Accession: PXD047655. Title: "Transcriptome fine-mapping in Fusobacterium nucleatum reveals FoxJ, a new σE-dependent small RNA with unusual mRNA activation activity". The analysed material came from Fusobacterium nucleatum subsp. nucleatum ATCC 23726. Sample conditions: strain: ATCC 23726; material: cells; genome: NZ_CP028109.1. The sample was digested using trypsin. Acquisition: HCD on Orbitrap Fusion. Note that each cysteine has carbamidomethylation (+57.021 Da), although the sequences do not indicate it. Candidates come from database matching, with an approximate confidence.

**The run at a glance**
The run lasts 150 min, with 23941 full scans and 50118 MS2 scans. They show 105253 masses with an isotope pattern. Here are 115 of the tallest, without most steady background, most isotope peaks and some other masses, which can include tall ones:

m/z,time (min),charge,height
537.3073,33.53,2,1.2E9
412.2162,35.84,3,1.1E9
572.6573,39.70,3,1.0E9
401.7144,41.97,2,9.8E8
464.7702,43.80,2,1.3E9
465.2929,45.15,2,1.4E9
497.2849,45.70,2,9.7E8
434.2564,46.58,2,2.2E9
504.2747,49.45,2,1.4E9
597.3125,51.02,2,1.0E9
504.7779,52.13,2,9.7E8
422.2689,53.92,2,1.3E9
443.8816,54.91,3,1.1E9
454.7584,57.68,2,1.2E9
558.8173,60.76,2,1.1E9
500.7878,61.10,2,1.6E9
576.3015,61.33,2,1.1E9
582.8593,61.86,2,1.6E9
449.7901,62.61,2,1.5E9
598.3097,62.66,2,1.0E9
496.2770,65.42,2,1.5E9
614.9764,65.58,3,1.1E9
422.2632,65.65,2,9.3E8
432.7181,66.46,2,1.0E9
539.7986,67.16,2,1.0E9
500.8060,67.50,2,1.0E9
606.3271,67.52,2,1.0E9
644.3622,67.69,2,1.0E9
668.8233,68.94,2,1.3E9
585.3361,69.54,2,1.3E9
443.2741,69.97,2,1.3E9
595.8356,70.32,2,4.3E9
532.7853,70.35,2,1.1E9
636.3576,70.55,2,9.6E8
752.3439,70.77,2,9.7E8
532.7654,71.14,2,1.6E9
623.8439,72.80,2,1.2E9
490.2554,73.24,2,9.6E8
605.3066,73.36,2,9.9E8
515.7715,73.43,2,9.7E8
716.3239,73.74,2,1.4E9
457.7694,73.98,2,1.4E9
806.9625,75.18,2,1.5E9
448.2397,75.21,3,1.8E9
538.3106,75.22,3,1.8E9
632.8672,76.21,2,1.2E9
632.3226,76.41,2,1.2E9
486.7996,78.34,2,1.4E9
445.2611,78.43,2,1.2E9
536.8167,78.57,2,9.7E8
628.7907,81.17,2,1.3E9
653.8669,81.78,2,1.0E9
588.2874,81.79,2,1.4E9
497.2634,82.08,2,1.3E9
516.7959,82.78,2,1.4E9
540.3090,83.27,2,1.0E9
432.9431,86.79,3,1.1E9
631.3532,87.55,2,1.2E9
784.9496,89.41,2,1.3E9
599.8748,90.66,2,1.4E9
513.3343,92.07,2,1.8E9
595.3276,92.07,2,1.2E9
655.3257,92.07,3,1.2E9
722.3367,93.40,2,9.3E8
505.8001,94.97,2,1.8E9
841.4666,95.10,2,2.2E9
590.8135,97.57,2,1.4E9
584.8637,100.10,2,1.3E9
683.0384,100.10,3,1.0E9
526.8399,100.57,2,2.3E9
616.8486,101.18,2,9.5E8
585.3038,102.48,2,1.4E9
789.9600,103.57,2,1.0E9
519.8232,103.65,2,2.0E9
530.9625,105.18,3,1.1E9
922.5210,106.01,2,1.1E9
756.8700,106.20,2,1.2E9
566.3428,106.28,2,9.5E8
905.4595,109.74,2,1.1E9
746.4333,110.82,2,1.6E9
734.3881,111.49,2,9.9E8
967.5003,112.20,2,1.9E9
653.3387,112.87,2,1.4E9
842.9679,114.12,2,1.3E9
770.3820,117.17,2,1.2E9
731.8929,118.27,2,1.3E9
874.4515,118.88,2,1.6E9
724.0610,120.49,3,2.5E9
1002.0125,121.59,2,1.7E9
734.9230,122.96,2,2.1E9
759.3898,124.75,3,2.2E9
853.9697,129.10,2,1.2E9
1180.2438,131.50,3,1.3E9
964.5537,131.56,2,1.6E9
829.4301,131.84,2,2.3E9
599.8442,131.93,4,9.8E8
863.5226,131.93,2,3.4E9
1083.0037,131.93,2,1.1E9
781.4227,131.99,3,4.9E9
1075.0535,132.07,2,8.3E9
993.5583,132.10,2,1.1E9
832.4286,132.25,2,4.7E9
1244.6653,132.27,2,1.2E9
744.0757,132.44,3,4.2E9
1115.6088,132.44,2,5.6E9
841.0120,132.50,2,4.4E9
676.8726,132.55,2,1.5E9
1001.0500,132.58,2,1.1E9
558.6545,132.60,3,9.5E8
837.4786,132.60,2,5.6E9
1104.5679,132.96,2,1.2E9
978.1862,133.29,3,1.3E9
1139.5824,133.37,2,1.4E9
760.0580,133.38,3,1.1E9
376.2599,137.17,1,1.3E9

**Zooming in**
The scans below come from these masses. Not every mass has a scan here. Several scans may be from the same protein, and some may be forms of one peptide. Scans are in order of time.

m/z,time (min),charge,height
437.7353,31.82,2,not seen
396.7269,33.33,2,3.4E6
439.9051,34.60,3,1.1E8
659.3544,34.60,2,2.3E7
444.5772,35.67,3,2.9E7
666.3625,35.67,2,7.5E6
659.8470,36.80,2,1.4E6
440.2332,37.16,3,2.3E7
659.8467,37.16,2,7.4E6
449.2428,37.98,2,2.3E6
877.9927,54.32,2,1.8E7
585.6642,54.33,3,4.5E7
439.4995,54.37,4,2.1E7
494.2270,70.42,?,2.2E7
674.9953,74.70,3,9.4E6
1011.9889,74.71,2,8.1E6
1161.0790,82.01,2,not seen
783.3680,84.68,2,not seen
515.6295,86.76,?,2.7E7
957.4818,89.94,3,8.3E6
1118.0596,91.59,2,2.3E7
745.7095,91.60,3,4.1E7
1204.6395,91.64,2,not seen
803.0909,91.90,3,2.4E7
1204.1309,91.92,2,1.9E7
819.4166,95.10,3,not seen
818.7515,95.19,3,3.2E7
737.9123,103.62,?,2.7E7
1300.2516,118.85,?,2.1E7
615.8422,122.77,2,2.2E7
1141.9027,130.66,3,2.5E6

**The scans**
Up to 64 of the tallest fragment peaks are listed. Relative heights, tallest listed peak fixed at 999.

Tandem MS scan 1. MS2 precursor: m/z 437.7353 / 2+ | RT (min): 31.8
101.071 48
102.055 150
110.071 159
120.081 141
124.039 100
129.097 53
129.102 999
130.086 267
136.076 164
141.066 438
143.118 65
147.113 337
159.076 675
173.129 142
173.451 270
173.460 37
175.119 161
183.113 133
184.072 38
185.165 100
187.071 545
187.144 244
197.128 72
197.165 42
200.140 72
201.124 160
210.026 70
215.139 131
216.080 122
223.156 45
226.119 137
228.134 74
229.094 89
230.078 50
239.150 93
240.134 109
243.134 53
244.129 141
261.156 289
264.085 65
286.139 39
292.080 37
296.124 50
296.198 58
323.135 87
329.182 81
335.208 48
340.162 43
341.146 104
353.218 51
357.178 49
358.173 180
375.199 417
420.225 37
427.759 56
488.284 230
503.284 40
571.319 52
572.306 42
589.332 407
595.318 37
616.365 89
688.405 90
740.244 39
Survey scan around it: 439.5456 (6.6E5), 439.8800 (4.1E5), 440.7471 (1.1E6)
Potential peptides:
* GEVTINNK | 99%
Fragment assignments:
147.11  y1
261.16  y2
375.20  y3
488.28  y4
589.33  y5
688.41  y6
187.07  b2
286.14  b3
129.10  y1-H2O
130.09  y1-NH3
244.13  y2-NH3
358.17  y3-NH3
571.32  y5-H2O
572.31  y5-NH3
159.08  a2
329.18  int(TIN)
102.06  imm. E

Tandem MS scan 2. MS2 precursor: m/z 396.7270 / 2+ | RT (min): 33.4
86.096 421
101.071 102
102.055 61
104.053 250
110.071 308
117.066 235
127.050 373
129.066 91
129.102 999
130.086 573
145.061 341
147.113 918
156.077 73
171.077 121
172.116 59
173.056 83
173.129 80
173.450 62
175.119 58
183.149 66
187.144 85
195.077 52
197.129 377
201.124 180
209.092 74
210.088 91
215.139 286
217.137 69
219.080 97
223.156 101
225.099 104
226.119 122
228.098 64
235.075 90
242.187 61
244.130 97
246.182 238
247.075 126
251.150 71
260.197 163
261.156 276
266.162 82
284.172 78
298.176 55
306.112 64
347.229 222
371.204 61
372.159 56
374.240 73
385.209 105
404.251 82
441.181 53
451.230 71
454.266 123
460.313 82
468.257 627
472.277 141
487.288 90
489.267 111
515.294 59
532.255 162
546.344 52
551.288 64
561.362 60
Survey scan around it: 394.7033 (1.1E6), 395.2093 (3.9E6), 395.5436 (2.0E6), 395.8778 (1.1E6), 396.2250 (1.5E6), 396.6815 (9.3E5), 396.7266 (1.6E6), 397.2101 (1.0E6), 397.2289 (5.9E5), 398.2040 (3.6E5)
Potential peptides:
* SGSTITVK | 99%
Fragment assignments:
147.11  y1
246.18  y2
347.23  y3
460.31  y4
561.36  y5
145.06  b2
129.10  y1-H2O
130.09  y1-NH3
127.05  b2-H2O
117.07  a2
86.10  imm. L/I

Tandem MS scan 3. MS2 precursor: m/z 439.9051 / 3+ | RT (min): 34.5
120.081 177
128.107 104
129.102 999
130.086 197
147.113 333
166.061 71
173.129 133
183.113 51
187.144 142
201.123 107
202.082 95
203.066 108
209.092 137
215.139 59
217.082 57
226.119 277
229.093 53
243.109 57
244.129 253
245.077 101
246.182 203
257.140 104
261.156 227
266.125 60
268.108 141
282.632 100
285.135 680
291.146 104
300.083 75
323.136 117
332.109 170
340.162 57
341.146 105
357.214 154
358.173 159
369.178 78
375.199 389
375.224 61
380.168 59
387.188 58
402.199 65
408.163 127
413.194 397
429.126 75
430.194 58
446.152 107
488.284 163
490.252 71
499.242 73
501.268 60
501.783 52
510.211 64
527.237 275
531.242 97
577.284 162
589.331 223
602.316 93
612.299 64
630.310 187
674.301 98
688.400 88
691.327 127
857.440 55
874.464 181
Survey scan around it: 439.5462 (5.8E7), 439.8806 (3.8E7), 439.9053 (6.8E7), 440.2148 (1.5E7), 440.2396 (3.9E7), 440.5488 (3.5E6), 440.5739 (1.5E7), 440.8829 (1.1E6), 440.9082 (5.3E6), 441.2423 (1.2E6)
Compared with scan 1, the neutral mass is about 443.24 Da heavier. Recurring here: that scan's y1, y2, y3, y4, y5 and y6. Moved by the same mass: scan 1's b2 to 630.31 (b6 here).
Potential peptides:
* VTDKGEVTINNK | 99%
Fragment assignments:
147.11  y1
261.16  y2
375.20  y3
488.28  y4
589.33  y5
688.40  y6
874.46  y8
501.78  y9^2
201.12  b2
501.27  b5
630.31  b6
129.10  y1-H2O
130.09  y1-NH3
244.13  y2-NH3
358.17  y3-NH3
857.44  y8-NH3
183.11  b2-H2O
612.30  b6-H2O
173.13  a2
602.32  a6
387.19  int(GEVT)
402.20  int(TDKG)
430.19  int(DKGE)
Probable co-eluting peptide: FHQNVNSDEVK, 3+, precursor 439.55. Ions: y2 246.18, b2 285.14, y3 375.22, b3 413.19, y4 490.25, b4 527.24, y5 577.28, y6 691.33

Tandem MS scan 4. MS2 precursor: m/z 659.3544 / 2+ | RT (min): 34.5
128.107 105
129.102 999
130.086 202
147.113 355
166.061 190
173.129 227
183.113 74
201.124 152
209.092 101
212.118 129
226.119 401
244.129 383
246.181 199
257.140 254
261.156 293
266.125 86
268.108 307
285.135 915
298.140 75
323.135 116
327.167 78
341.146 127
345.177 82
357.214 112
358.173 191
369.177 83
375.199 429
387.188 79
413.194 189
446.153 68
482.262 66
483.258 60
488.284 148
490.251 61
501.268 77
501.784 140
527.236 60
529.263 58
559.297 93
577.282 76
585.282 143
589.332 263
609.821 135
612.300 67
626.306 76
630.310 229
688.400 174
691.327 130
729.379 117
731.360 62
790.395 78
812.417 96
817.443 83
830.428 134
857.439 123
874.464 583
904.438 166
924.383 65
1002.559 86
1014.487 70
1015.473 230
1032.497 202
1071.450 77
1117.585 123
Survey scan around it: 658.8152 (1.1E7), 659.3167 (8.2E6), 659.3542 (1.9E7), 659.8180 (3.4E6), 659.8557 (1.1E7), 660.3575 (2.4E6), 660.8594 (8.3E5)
Same neutral mass as scan 3, in a different charge state and at about the same time. The peaks in common include scan 3's y1, y2, y3, y4, y5, y6, y8 and y9^2.
Potential peptides:
* VTDKGEVTINNK | 99%
Fragment assignments:
147.11  y1
261.16  y2
375.20  y3
488.28  y4
589.33  y5
688.40  y6
817.44  y7
874.46  y8
1002.56  y9
501.78  y9^2
1117.59  y10
559.30  y10^2
609.82  y11^2
201.12  b2
501.27  b5
630.31  b6
729.38  b7
830.43  b8
129.10  y1-H2O
130.09  y1-NH3
244.13  y2-NH3
358.17  y3-NH3
857.44  y8-NH3
183.11  b2-H2O
298.14  b3-H2O
483.26  b5-H2O
612.30  b6-H2O
812.42  b8-H2O
173.13  a2
327.17  int(TDK-H2O)
345.18  int(TDK)
387.19  int(GEVT)
Probable co-eluting peptide: FHQNVNSDEVK, 2+, precursor 658.82. Ions: y2 246.18, b2 285.14, b3 413.19, y4 490.25, b4 527.24, y5 577.28, b5 626.31, y6 691.33, y7 790.40, y8 904.44, y9 1032.50, b9 1071.45

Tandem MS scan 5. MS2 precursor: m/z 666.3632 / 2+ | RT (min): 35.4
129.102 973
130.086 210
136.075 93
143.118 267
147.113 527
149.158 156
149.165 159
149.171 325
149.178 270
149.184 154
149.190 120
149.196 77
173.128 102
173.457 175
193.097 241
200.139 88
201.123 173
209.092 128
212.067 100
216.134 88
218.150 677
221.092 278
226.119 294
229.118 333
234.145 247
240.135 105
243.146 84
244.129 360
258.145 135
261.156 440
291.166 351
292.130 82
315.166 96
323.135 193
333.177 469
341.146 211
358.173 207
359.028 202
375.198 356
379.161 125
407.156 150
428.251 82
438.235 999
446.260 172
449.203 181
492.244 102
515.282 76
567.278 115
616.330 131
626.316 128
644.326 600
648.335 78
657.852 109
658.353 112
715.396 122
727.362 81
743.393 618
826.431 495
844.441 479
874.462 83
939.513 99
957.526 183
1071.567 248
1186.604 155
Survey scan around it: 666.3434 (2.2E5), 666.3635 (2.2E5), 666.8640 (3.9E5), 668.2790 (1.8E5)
Potential peptides: unassigned

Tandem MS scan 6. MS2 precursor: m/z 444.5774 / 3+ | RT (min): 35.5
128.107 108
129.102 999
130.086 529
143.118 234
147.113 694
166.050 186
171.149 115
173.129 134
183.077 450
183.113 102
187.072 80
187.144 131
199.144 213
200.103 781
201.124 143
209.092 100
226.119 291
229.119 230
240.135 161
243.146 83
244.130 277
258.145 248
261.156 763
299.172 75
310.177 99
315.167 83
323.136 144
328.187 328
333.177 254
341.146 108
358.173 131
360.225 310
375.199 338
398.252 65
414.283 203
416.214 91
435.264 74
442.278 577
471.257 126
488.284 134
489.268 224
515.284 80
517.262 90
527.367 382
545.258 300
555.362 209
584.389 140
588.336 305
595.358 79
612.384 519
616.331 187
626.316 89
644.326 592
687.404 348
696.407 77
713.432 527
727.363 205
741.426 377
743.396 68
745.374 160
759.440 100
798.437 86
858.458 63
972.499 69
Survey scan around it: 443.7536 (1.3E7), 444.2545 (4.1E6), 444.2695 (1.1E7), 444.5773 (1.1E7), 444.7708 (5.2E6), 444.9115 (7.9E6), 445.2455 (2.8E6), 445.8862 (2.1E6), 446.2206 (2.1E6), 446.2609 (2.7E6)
Relative to scan 4, this peptide measures about 14.02 Da heavier. Recurring here: scan 4's b2, y1, y2, y3 and y4. Moved by the same mass: that scan's b5 to 515.28, b6 to 644.33, b7 to 743.40.
Potential peptides:
* VTDK[Methyl]GEVTINNK | 75%
* VTD[Methyl]KGEVTINNK | 10%
Fragment assignments (first sequence):
147.11  y1
261.16  y2
375.20  y3
488.28  y4
201.12  b2
515.28  b5
258.15  b5^2
644.33  b6
743.40  b7
129.10  y1-H2O
130.09  y1-NH3
243.15  y2-H2O
244.13  y2-NH3
358.17  y3-NH3
471.26  y4-NH3
183.11  b2-H2O
626.32  b6-H2O
173.13  a2
616.33  a6
315.17  int(DK[Methyl]G)
416.21  int(TDK[Methyl]G)

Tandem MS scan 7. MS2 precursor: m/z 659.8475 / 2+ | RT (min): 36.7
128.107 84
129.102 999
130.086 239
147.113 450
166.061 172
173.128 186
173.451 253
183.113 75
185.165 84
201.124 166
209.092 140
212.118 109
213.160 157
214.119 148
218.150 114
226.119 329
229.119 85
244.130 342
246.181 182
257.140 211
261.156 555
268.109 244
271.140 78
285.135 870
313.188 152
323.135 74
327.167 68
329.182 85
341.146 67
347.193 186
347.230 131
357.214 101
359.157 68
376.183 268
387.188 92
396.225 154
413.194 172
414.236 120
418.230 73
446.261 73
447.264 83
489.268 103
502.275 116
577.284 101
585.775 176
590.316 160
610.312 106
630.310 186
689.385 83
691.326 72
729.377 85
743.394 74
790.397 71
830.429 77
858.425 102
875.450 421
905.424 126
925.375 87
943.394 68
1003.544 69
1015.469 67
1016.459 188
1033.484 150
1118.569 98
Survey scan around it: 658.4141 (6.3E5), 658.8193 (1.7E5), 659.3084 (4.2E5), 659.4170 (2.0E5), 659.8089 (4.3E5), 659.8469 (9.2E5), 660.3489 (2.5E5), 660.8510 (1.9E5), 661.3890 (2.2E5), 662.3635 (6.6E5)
Compared with scan 4, this peptide measures about 0.99 Da heavier. The peaks in common include that scan's b2, b6, b7, b8, y1 and y2. Moved by the same mass: that scan's y3 to 376.18, y4 to 489.27, y5 to 590.32, y6 to 689.39, y8 to 875.45.
Potential peptides:
* VTDKGEVTIN[Deamidated]NK | 95%
* VTDKGEVTINN[Deamidated]K | 5%
Fragment assignments (first sequence):
147.11  y1
261.16  y2
376.18  y3
489.27  y4
590.32  y5
689.39  y6
875.45  y8
1003.54  y9
502.28  y9^2
1118.57  y10
610.31  y11^2
201.12  b2
630.31  b6
729.38  b7
830.43  b8
129.10  y1-H2O
130.09  y1-NH3
244.13  y2-NH3
359.16  y3-NH3
858.43  y8-NH3
183.11  b2-H2O
173.13  a2
387.19  int(GEVT)
414.24  int(KGEV)

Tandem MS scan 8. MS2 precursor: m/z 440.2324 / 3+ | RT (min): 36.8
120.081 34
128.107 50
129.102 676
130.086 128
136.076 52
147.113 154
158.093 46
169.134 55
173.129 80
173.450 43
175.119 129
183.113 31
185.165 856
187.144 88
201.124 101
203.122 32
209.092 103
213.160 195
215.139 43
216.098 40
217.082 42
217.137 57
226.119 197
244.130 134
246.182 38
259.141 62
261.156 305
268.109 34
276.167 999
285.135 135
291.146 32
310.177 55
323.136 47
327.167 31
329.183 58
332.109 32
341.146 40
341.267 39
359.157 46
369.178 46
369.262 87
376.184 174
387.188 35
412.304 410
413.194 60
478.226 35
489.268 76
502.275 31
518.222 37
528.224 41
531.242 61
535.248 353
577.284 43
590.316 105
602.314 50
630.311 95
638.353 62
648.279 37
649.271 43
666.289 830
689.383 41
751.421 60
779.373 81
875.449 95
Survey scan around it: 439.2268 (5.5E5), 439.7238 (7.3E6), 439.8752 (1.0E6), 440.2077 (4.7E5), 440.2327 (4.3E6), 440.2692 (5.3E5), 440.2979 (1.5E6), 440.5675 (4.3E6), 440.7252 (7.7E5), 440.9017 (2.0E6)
The same neutral mass as scan 7, at another charge and at about the same time. Recurring here: that scan's y1, y2, y3, y4, y5, y6, y8 and y9^2.
Potential peptides:
* VTDKGEVTIN[Deamidated]NK | 95%
Fragment assignments:
147.11  y1
261.16  y2
376.18  y3
489.27  y4
590.32  y5
689.38  y6
875.45  y8
502.28  y9^2
201.12  b2
630.31  b6
129.10  y1-H2O
130.09  y1-NH3
244.13  y2-NH3
359.16  y3-NH3
183.11  b2-H2O
173.13  a2
602.31  a6

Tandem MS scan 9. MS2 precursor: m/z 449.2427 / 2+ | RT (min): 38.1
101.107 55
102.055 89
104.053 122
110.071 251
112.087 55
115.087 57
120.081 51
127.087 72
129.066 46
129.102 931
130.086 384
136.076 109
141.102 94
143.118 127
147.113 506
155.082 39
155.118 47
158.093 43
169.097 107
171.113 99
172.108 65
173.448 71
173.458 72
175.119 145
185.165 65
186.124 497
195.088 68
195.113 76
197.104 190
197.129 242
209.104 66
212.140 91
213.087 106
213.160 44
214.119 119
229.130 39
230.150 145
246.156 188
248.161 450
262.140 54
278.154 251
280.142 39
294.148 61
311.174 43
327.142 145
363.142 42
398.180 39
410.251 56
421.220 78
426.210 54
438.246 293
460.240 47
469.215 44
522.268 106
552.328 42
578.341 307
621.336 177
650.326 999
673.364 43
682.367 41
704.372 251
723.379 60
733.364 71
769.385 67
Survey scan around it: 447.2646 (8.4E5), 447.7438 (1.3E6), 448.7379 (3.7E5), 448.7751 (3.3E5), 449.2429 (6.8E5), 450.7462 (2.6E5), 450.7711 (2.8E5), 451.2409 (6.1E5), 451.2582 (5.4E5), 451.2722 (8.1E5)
Potential peptides:
* [Gln->pyro-Glu]-QIGRPDTK | 99%
Fragment assignments:
147.11  y1
248.16  y2
460.24  y4
673.36  y6
438.25  b4
650.33  b6
129.10  y1-H2O
130.09  y1-NH3
230.15  y2-H2O
421.22  b4-NH3
733.36  b7-H2O
197.13  a2
410.25  a4
426.21  int(GRPD)
101.11  imm. K
112.09  imm. R-NH3

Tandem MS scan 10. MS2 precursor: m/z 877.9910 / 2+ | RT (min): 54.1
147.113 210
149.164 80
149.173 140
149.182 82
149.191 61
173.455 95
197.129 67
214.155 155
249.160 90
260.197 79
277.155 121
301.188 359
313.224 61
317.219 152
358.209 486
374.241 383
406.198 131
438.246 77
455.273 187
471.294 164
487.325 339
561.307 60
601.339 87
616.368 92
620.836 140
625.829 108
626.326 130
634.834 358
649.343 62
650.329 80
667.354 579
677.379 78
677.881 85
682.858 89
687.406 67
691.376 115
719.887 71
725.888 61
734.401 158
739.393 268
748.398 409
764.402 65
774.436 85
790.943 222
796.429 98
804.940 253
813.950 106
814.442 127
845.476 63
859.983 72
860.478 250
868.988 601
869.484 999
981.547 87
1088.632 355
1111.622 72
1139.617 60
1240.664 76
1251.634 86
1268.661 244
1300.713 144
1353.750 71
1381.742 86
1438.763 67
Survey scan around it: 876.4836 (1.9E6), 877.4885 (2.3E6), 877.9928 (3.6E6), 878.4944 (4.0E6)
Potential peptides:
* QIGRPDTK[Methyl]ASAELGGIK | 80%
Fragment assignments:
147.11  y1
260.20  y2
317.22  y3
374.24  y4
487.33  y5
616.37  y6
687.41  y7
774.44  y8
845.48  y9
1088.63  y11
1300.71  y13
455.27  b4
667.35  b6
981.55  b9
1139.62  b11
1268.66  b12
634.83  b12^2
1381.74  b13
691.38  b13^2
1438.76  b14
719.89  b14^2
748.40  b15^2
804.94  b16^2
438.25  b4-NH3
649.34  b6-H2O
650.33  b6-NH3
561.31  b11-H2O^2
1251.63  b12-NH3
625.83  b12-H2O^2
626.33  b12-NH3^2
682.86  b13-NH3^2
739.39  b15-H2O^2
796.43  b16-NH3^2
214.16  a2
1111.62  a11
1240.66  a12
1353.75  a13
868.99  parent-H2O^2
869.48  parent-NH3^2
301.19  int(K[Methyl]AS)

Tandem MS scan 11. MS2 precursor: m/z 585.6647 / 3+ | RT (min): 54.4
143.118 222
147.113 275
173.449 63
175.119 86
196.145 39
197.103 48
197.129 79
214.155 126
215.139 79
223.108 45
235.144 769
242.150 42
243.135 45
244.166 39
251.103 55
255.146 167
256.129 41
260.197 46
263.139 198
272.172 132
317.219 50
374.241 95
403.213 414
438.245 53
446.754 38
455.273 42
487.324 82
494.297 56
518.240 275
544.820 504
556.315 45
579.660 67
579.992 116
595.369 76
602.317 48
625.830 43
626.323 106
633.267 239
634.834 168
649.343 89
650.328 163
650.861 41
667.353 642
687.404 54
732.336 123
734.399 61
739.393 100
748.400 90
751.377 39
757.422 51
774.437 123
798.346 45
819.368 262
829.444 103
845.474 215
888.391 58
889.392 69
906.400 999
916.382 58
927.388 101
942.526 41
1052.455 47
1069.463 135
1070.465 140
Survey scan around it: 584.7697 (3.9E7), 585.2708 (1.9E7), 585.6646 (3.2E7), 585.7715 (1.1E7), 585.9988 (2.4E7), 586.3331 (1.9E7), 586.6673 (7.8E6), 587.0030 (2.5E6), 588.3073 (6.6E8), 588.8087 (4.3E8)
Potential peptides:
* QIGRPDTK[Methyl]ASAELGGIK | 90%
Fragment assignments:
147.11  y1
260.20  y2
317.22  y3
374.24  y4
487.32  y5
244.17  y5^2
687.40  y7
774.44  y8
845.47  y9
494.30  y10^2
544.82  y11^2
650.86  y13^2
757.42  y15^2
242.15  b2
455.27  b4
667.35  b6
634.83  b12^2
748.40  b15^2
438.25  b4-NH3
649.34  b6-H2O
650.33  b6-NH3
751.38  b7-NH3
446.75  b8-H2O^2
625.83  b12-H2O^2
626.32  b12-NH3^2
739.39  b15-H2O^2
214.16  a2
579.66  parent-H2O^3
579.99  parent-NH3^3

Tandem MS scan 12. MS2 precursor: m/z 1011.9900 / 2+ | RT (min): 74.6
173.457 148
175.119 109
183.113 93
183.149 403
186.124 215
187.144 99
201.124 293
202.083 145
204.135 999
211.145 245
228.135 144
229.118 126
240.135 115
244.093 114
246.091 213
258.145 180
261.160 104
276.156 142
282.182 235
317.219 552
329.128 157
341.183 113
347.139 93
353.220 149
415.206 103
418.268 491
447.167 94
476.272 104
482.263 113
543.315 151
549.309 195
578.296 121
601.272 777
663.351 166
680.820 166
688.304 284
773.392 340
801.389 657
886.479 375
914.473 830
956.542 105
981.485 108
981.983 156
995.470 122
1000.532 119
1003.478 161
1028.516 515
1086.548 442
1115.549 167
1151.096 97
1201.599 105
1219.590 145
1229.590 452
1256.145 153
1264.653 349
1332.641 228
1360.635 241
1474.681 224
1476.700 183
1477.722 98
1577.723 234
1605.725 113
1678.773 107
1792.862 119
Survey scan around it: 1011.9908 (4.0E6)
Potential peptides:
* GNSRADSIINSNMNMTLGK | 99%
Fragment assignments:
204.14  y2
317.22  y3
418.27  y4
549.31  y5
663.35  y6
995.47  y9
415.21  b4
601.27  b6
688.30  b7
801.39  b8
914.47  b9
1028.52  b10
1115.55  b11
1229.59  b12
1360.64  b13
680.82  b13^2
1474.68  b14
1605.73  b15
186.12  y2-H2O
773.39  a8
886.48  a9
1201.60  a12
1332.64  a13
1577.72  a15
1003.48  parent-NH3^2
183.11  int(SI-H2O)
201.12  int(SI)
202.08  int(NS)
228.14  int(IN)
246.09  int(NM)
329.13  int(NMT-H2O)
347.14  int(NMT)
447.17  int(NSNM)

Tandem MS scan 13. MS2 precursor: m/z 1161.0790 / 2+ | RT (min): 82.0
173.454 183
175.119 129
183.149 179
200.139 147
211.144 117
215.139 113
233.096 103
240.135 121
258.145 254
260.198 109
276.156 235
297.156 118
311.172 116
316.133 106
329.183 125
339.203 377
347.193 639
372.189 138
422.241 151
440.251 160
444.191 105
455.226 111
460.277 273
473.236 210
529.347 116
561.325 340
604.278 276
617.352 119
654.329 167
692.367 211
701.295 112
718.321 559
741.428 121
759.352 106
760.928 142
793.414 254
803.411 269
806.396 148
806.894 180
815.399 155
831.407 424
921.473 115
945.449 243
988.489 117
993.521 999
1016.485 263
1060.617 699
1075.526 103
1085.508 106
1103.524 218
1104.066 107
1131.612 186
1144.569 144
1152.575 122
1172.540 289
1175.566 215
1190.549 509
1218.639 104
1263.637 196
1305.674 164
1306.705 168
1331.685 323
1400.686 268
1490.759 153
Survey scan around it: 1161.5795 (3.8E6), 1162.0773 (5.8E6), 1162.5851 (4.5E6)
Potential peptides: unidentified

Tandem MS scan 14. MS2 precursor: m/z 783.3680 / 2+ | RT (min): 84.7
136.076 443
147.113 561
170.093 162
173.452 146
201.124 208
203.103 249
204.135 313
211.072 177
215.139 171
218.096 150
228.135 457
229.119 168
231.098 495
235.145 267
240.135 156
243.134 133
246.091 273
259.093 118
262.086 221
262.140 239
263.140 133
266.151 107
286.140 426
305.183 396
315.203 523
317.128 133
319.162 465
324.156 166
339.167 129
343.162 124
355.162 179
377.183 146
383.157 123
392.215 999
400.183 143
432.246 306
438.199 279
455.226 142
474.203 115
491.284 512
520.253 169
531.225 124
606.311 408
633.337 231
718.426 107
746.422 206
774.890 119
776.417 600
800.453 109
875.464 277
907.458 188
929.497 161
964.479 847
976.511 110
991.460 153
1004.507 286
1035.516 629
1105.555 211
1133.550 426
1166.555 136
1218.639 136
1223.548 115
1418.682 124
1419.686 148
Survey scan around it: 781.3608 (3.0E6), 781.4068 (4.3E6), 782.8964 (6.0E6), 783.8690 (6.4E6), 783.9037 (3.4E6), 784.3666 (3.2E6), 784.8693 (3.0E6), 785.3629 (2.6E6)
Potential peptides:
* GDLNMAGMGLDVSTGK | 99%
Fragment assignments:
147.11  y1
204.14  y2
305.18  y3
392.22  y4
491.28  y5
606.31  y6
776.42  y8
907.46  y9
964.48  y10
1035.52  y11
1166.56  y12
286.14  b3
400.18  b4
531.23  b5
383.16  b4-NH3
246.09  int(GMG)
317.13  int(NMA)
343.16  int(DLN)
474.20  int(DLNM)
Probable co-eluting peptide: RSFEIIEEELGDK, 2+, precursor 782.90. Ions: y2 262.14, y3 319.16, y4 432.25, b4 520.25, b5 633.34, b6 746.42, b7 875.46, b8 1004.51, b9 1133.55, b12 1418.68

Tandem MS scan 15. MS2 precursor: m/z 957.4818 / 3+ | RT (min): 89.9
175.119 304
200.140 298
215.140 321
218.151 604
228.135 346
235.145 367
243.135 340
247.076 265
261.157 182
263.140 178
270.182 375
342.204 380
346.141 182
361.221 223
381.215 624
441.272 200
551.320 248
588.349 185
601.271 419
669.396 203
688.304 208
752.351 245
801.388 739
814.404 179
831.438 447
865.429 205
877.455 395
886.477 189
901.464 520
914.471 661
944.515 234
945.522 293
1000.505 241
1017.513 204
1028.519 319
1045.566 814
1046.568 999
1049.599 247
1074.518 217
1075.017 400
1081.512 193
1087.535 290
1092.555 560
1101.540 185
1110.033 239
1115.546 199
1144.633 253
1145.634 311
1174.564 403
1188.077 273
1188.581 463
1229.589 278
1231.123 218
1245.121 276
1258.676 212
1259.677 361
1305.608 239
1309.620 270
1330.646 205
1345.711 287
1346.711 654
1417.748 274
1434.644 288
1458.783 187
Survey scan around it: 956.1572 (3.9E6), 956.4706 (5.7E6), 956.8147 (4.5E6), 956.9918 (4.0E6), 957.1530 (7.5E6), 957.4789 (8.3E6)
Against scan 12, the neutral mass is about 847.46 Da heavier. Shared peaks include scan 12's b6, b7, b8, b9, b10, b11 and b12.
Potential peptides:
* GNSRADSIINSNMNM[Oxidation]TLGKEAVGIYAK | 55%
* GNSRADSIINSNM[Oxidation]NMTLGKEAVGIYAK | 35%
Fragment assignments (first sequence):
218.15  y2
381.22  y3
551.32  y5
361.22  y7^2
601.27  b6
688.30  b7
801.39  b8
914.47  b9
1028.52  b10
1115.55  b11
1229.59  b12
200.14  y2-H2O
886.48  a9
228.14  int(AVG)
270.18  int(VGI)
Probable co-eluting peptide: MDFTASNVTINENISVR, 2+, precursor 955.97. Ions: y1 175.12, b2 247.08, y5 588.35, y7 831.44, y8 944.52, y9 1045.57, y10 1144.63, y11 1258.68, y12 1345.71

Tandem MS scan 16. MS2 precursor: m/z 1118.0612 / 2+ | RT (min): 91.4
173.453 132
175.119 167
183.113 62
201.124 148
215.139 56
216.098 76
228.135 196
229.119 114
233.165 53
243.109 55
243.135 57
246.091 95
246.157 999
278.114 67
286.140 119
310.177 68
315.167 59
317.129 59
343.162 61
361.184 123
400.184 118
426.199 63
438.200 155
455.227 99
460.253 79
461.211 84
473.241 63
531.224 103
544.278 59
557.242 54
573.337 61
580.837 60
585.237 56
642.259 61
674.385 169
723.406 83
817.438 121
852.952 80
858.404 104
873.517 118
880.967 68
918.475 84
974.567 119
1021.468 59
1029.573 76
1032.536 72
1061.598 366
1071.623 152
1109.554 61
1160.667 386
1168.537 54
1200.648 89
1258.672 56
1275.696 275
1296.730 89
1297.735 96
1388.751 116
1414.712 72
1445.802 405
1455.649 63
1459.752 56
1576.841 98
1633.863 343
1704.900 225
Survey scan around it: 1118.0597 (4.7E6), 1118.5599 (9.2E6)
Against scan 14, this peptide measures about 669.39 Da heavier. Shared peaks include scan 14's b3, b4 and b5. Shifted by that mass: scan 14's y2 to 873.52 (y8 here), y3 to 974.57 (y9 here), y4 to 1061.60 (y10 here), y5 to 1160.67 (y11 here), y6 to 1275.70 (y12 here).
Potential peptides:
* GDLNMAGMGLDVSTGK[Methyl]TIVDAR | 90%
Fragment assignments:
175.12  y1
246.16  y2
361.18  y3
460.25  y4
573.34  y5
674.39  y6
873.52  y8
974.57  y9
1061.60  y10
1160.67  y11
580.84  y11^2
1275.70  y12
1445.80  y14
723.41  y14^2
1576.84  y15
1633.86  y16
817.44  y16^2
1704.90  y17
852.95  y17^2
918.48  y18^2
286.14  b3
400.18  b4
531.22  b5
1258.67  y12-NH3
585.24  b6-NH3
642.26  b7-NH3
1109.55  parent-NH3^2
201.12  int(DL-CO)
215.14  int(TI)
228.14  int(LN)
229.12  int(DL)
246.09  int(NM)
317.13  int(NMA)
343.16  int(DLN)

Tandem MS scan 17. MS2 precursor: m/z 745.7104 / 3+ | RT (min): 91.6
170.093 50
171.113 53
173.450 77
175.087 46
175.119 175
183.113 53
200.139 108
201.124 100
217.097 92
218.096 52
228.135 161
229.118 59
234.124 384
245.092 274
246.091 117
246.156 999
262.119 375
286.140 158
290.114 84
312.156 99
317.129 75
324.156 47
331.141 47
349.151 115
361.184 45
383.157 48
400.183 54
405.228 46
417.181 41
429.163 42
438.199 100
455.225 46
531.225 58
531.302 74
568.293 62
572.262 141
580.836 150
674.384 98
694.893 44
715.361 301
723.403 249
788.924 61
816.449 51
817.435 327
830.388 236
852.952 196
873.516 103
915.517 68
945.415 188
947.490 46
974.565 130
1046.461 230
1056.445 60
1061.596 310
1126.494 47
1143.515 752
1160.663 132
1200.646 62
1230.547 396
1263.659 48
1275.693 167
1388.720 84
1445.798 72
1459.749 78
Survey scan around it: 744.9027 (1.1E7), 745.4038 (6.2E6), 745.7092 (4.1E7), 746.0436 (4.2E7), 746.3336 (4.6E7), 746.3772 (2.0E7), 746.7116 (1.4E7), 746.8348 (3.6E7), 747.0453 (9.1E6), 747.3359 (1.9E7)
Same neutral mass as scan 16, at another charge and at about the same time. Shared peaks include that scan's y10, y11, y11^2, y12, y14, y14^2, y16^2 and y17^2.
Potential peptides:
* GDLNMAGMGLDVSTGK[Methyl]TIVDAR | 85%
Fragment assignments:
175.12  y1
246.16  y2
361.18  y3
674.38  y6
873.52  y8
974.57  y9
1061.60  y10
531.30  y10^2
1160.66  y11
580.84  y11^2
1275.69  y12
694.89  y13^2
1445.80  y14
723.40  y14^2
788.92  y15^2
817.44  y16^2
852.95  y17^2
286.14  b3
400.18  b4
531.23  b5
383.16  b4-NH3
246.09  int(GMG)
317.13  int(NMA)
417.18  int(MGLD)

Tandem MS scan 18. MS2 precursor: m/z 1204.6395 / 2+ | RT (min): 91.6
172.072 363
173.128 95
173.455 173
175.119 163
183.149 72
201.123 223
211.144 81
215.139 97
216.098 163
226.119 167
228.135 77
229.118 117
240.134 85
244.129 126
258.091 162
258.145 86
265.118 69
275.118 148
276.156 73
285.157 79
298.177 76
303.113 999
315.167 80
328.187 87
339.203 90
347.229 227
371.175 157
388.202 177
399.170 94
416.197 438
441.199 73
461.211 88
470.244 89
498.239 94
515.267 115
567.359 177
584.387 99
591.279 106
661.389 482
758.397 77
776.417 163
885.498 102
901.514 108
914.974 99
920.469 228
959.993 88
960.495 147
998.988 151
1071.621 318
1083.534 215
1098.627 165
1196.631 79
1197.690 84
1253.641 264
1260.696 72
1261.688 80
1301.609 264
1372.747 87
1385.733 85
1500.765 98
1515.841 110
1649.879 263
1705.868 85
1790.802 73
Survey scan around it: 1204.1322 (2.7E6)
Potential peptides:
* GNMLVDKPLSVGIYGSN[Deamidated]GGSITVK at M+1 | 75%
Fragment assignments:
347.23  y3
661.39  y7
776.42  y8
920.47  y10
1083.53  y11
1253.64  y13
1649.88  y17
172.07  b2
303.11  b3
416.20  b4
515.27  b5
399.17  b4-NH3
498.24  b5-NH3
275.12  a3
388.20  a4
173.13  int(LS-CO)
183.15  int(PL-CO)
201.12  int(LS)
211.14  int(PL)
215.14  int(IT)
240.13  int(GSI-H2O)
244.13  int(DK)
258.15  int(GSI)
298.18  int(PLS)
315.17  int(GGSI)
328.19  int(LVD)

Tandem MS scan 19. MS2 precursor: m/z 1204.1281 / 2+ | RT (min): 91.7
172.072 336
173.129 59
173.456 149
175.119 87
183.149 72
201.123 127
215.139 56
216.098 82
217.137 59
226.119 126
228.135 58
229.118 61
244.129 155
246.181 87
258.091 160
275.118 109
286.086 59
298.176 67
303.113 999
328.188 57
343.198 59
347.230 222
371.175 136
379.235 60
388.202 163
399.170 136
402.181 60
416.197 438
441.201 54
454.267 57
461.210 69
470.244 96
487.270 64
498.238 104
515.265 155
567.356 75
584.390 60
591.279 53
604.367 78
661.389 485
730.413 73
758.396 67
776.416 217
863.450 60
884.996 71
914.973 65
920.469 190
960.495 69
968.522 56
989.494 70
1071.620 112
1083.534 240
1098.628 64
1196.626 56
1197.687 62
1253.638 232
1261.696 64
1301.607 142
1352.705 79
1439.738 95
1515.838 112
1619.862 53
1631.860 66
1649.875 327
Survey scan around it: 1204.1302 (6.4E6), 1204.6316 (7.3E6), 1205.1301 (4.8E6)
Potential peptides:
* GNMLVDKPLSVGIYGSN[Deamidated]GGSITVK | 99%
Fragment assignments:
246.18  y2
347.23  y3
604.37  y6
661.39  y7
776.42  y8
863.45  y9
920.47  y10
1083.53  y11
1196.63  y12
1253.64  y13
1352.71  y14
1439.74  y15
1649.88  y17
172.07  b2
303.11  b3
416.20  b4
515.27  b5
968.52  b9
1631.86  b16
286.09  b3-NH3
399.17  b4-NH3
498.24  b5-NH3
275.12  a3
388.20  a4
487.27  a5
173.13  int(LS-CO)
201.12  int(LS)
215.14  int(IT)
244.13  int(DK)
298.18  int(PLS)
328.19  int(LVD)
343.20  int(VDK)
454.27  int(DKPL)

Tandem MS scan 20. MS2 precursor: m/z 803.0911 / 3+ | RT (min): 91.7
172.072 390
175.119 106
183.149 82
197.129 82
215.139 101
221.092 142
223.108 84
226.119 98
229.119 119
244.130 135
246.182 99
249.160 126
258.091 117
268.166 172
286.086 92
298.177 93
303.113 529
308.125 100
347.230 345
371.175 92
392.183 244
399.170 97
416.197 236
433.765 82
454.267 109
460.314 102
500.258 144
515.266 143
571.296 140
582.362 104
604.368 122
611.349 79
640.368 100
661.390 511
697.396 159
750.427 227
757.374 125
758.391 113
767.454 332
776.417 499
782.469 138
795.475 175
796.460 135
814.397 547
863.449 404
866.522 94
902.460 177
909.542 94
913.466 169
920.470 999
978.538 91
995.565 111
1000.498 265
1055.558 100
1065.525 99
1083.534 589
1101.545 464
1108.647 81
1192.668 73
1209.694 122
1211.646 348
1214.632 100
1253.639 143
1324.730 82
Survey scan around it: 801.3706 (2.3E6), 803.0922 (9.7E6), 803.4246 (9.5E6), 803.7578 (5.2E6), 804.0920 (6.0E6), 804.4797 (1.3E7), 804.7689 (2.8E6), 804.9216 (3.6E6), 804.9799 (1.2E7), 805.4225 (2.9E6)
Same neutral mass as scan 19, at another charge and at about the same time. Shared peaks include that scan's y3, y6, y7, y8, y9, y10, y11 and y13.
Potential peptides:
* GNMLVDKPLSVGIYGSN[Deamidated]GGSITVK | 99%
Fragment assignments:
246.18  y2
347.23  y3
460.31  y4
604.37  y6
661.39  y7
776.42  y8
863.45  y9
920.47  y10
1083.53  y11
1253.64  y13
172.07  b2
303.11  b3
416.20  b4
515.27  b5
758.39  b7
1055.56  b10
1211.65  b12
1324.73  b13
902.46  b18^2
1065.53  y11-H2O
286.09  b3-NH3
399.17  b4-NH3
197.13  int(IT-H2O)
215.14  int(IT)
221.09  int(YG)
244.13  int(DK)
298.18  int(PLS)
308.13  int(YGS)
454.27  int(DKPL)

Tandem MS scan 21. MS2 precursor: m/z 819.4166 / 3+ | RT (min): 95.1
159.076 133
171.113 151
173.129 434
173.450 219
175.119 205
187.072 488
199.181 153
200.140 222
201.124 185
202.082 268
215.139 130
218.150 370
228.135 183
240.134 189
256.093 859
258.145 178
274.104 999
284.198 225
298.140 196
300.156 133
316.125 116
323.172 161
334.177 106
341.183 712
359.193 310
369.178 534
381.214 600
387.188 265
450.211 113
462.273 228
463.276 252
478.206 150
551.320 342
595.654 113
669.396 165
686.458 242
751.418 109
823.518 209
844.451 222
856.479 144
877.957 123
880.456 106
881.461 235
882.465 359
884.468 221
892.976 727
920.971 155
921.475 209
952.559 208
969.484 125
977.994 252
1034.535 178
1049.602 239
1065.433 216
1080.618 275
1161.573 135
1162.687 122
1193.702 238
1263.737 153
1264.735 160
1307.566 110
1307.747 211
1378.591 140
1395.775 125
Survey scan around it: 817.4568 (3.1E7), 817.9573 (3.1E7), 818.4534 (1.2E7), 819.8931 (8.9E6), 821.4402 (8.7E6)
Potential peptides:
* ADSIINSNMNM[Oxidation]TLGKEAVGIYAK | 50%
* ADSIINSNM[Oxidation]NMTLGKEAVGIYAK | 30%
Fragment assignments (first sequence):
218.15  y2
381.21  y3
551.32  y5
187.07  b2
274.10  b3
387.19  b4
200.14  y2-H2O
201.12  y2-NH3
256.09  b3-H2O
369.18  b4-H2O
159.08  a2
359.19  a4
228.14  int(AVG)
300.16  int(EAV)
316.13  int(NSN)
334.18  int(GIY)

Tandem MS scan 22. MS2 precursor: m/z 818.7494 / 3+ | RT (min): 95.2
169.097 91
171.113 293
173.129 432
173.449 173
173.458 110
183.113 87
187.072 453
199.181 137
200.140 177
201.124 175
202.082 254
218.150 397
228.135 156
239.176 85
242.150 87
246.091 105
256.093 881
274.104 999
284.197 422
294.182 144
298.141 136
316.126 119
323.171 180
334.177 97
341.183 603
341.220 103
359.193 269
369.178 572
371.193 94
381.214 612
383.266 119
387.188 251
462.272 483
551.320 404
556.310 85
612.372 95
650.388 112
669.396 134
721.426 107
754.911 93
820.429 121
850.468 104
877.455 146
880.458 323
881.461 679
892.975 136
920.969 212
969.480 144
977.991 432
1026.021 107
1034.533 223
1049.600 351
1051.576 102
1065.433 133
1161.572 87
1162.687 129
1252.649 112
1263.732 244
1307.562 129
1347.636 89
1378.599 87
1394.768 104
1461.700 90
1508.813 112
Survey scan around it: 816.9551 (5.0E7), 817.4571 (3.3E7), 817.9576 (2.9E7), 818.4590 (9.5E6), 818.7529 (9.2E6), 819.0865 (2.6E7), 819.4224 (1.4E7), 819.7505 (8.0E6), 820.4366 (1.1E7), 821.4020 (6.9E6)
Potential peptides:
* ADSIINSNMNMTLGK[Methyl]EAVGIYAK | 85%
Fragment assignments:
218.15  y2
381.21  y3
551.32  y5
650.39  y6
721.43  y7
850.47  y8
1049.60  y10
1162.69  y11
1263.73  y12
1394.77  y13
1508.81  y14
754.91  y14^2
820.43  y15^2
877.46  y16^2
920.97  y17^2
977.99  y18^2
1034.53  y19^2
187.07  b2
274.10  b3
387.19  b4
200.14  y2-H2O
201.12  y2-NH3
969.48  y18-NH3^2
1026.02  y19-NH3^2
256.09  b3-H2O
369.18  b4-H2O
359.19  a4
171.11  int(LG)
202.08  int(NS)
228.14  int(IN)
246.09  int(NM)
316.13  int(NSN)
334.18  int(GIY)
341.22  int(IIN)

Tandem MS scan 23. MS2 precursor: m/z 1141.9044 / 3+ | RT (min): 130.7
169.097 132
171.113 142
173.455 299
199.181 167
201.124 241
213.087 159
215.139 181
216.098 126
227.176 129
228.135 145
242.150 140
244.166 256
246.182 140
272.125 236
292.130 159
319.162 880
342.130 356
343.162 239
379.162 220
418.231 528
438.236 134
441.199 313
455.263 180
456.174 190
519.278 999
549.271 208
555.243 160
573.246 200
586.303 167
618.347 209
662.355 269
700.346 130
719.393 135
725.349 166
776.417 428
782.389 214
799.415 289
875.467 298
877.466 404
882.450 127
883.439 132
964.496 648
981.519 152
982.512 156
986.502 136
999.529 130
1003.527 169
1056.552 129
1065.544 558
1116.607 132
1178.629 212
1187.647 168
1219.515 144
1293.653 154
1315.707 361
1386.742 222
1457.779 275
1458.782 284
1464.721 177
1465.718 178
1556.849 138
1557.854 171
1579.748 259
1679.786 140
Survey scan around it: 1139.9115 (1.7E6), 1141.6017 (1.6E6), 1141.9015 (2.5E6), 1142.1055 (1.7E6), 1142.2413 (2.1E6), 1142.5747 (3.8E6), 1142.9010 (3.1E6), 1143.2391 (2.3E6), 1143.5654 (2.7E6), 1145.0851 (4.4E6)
Potential peptides:
* LINNMNVTVGVDAIGAYVDGNDLTSTGTVTVGDK | 99%
Fragment assignments:
319.16  y3
418.23  y4
519.28  y5
618.35  y6
719.39  y7
776.42  y8
877.47  y9
964.50  y10
1065.54  y11
1178.63  y12
1293.65  y13
1464.72  y15
1579.75  y16
227.18  b2
455.26  b4
586.30  b5
700.35  b6
799.42  b7
999.53  b9
1056.55  b10
438.24  b4-NH3
782.39  b7-NH3
882.45  b8-H2O
883.44  b8-NH3
981.52  b9-H2O
982.51  b9-NH3
199.18  a2
171.11  int(IG)
201.12  int(VT)
215.14  int(LT)
228.14  int(IN)
242.15  int(AIG)
272.13  int(GVD)
292.13  int(GAY)
343.16  int(NDL)
1465.72  y15+i

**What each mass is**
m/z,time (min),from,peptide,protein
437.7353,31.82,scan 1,GEVTINNK,Outer membrane autotransporter barrel domain protein (D5REK4)
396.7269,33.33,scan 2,SGSTITVK,Outer membrane autotransporter barrel domain protein (D5REK4)
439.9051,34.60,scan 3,VTDKGEVTINNK,Outer membrane autotransporter barrel domain protein (D5REK4)
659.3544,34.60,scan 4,VTDKGEVTINNK,Outer membrane autotransporter barrel domain protein (D5REK4)
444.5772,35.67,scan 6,VTDK[Methyl]GEVTINNK (site uncertain),Outer membrane autotransporter barrel domain protein (D5REK4)
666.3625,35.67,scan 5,not assigned,-
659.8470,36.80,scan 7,VTDKGEVTIN[Deamidated]NK (site uncertain),Outer membrane autotransporter barrel domain protein (D5REK4)
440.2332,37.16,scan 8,VTDKGEVTIN[Deamidated]NK,Outer membrane autotransporter barrel domain protein (D5REK4)
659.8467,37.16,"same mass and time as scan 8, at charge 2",VTDKGEVTIN[Deamidated]NK,Outer membrane autotransporter barrel domain protein (D5REK4)
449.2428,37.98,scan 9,[Gln->pyro-Glu]-QIGRPDTK,Outer membrane autotransporter barrel domain protein (D5REK4)
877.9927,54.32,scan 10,QIGRPDTK[Methyl]ASAELGGIK (uncertain),"Outer membrane autotransporter barrel domain protein (D5REK4), if the peptide is right"
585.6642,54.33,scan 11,QIGRPDTK[Methyl]ASAELGGIK,Outer membrane autotransporter barrel domain protein (D5REK4)
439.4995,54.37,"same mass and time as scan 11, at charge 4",QIGRPDTK[Methyl]ASAELGGIK,Outer membrane autotransporter barrel domain protein (D5REK4)
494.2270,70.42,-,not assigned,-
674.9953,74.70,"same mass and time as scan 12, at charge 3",GNSRADSIINSNMNMTLGK,Outer membrane autotransporter barrel domain protein (D5REK4)
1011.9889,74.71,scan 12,GNSRADSIINSNMNMTLGK,Outer membrane autotransporter barrel domain protein (D5REK4)
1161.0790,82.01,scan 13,not assigned,-
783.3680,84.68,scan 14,GDLNMAGMGLDVSTGK,Outer membrane autotransporter barrel domain protein (D5REK4)
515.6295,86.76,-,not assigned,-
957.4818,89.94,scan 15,GNSRADSIINSNMNM[Oxidation]TLGKEAVGIYAK (site uncertain),Outer membrane autotransporter barrel domain protein (D5REK4)
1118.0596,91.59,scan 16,GDLNMAGMGLDVSTGK[Methyl]TIVDAR,Outer membrane autotransporter barrel domain protein (D5REK4)
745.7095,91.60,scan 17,GDLNMAGMGLDVSTGK[Methyl]TIVDAR,Outer membrane autotransporter barrel domain protein (D5REK4)
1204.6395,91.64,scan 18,GNMLVDKPLSVGIYGSN[Deamidated]GGSITVK at M+1 (uncertain),"Outer membrane autotransporter barrel domain protein (D5REK4), if the peptide is right"
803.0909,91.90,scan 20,GNMLVDKPLSVGIYGSN[Deamidated]GGSITVK,Outer membrane autotransporter barrel domain protein (D5REK4)
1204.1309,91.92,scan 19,GNMLVDKPLSVGIYGSN[Deamidated]GGSITVK,Outer membrane autotransporter barrel domain protein (D5REK4)
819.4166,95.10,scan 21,ADSIINSNMNM[Oxidation]TLGKEAVGIYAK (uncertain),"Outer membrane autotransporter barrel domain protein (D5REK4), if the peptide is right"
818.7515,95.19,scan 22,ADSIINSNMNMTLGK[Methyl]EAVGIYAK,Outer membrane autotransporter barrel domain protein (D5REK4)
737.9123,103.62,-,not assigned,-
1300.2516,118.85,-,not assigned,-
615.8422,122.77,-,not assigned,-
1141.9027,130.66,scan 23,LINNMNVTVGVDAIGAYVDGNDLTSTGTVTVGDK,Outer membrane autotransporter barrel domain protein (D5REK4)

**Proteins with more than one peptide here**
- Scans 1, 2, 3, 4, 6, 7, 8, 9, 11, 12, 14, 15, 16, 17, 19, 20, 22 and 23: 12 peptides of Outer membrane autotransporter barrel domain protein (HMPREF0397_1639, D5REK4). These scans cover residues 2626-2659, 2767-2793, 2838-2869, 2959-2987 and 2998-3019 of its 3461 residues. Scans 10, 18 and 21 may belong here too.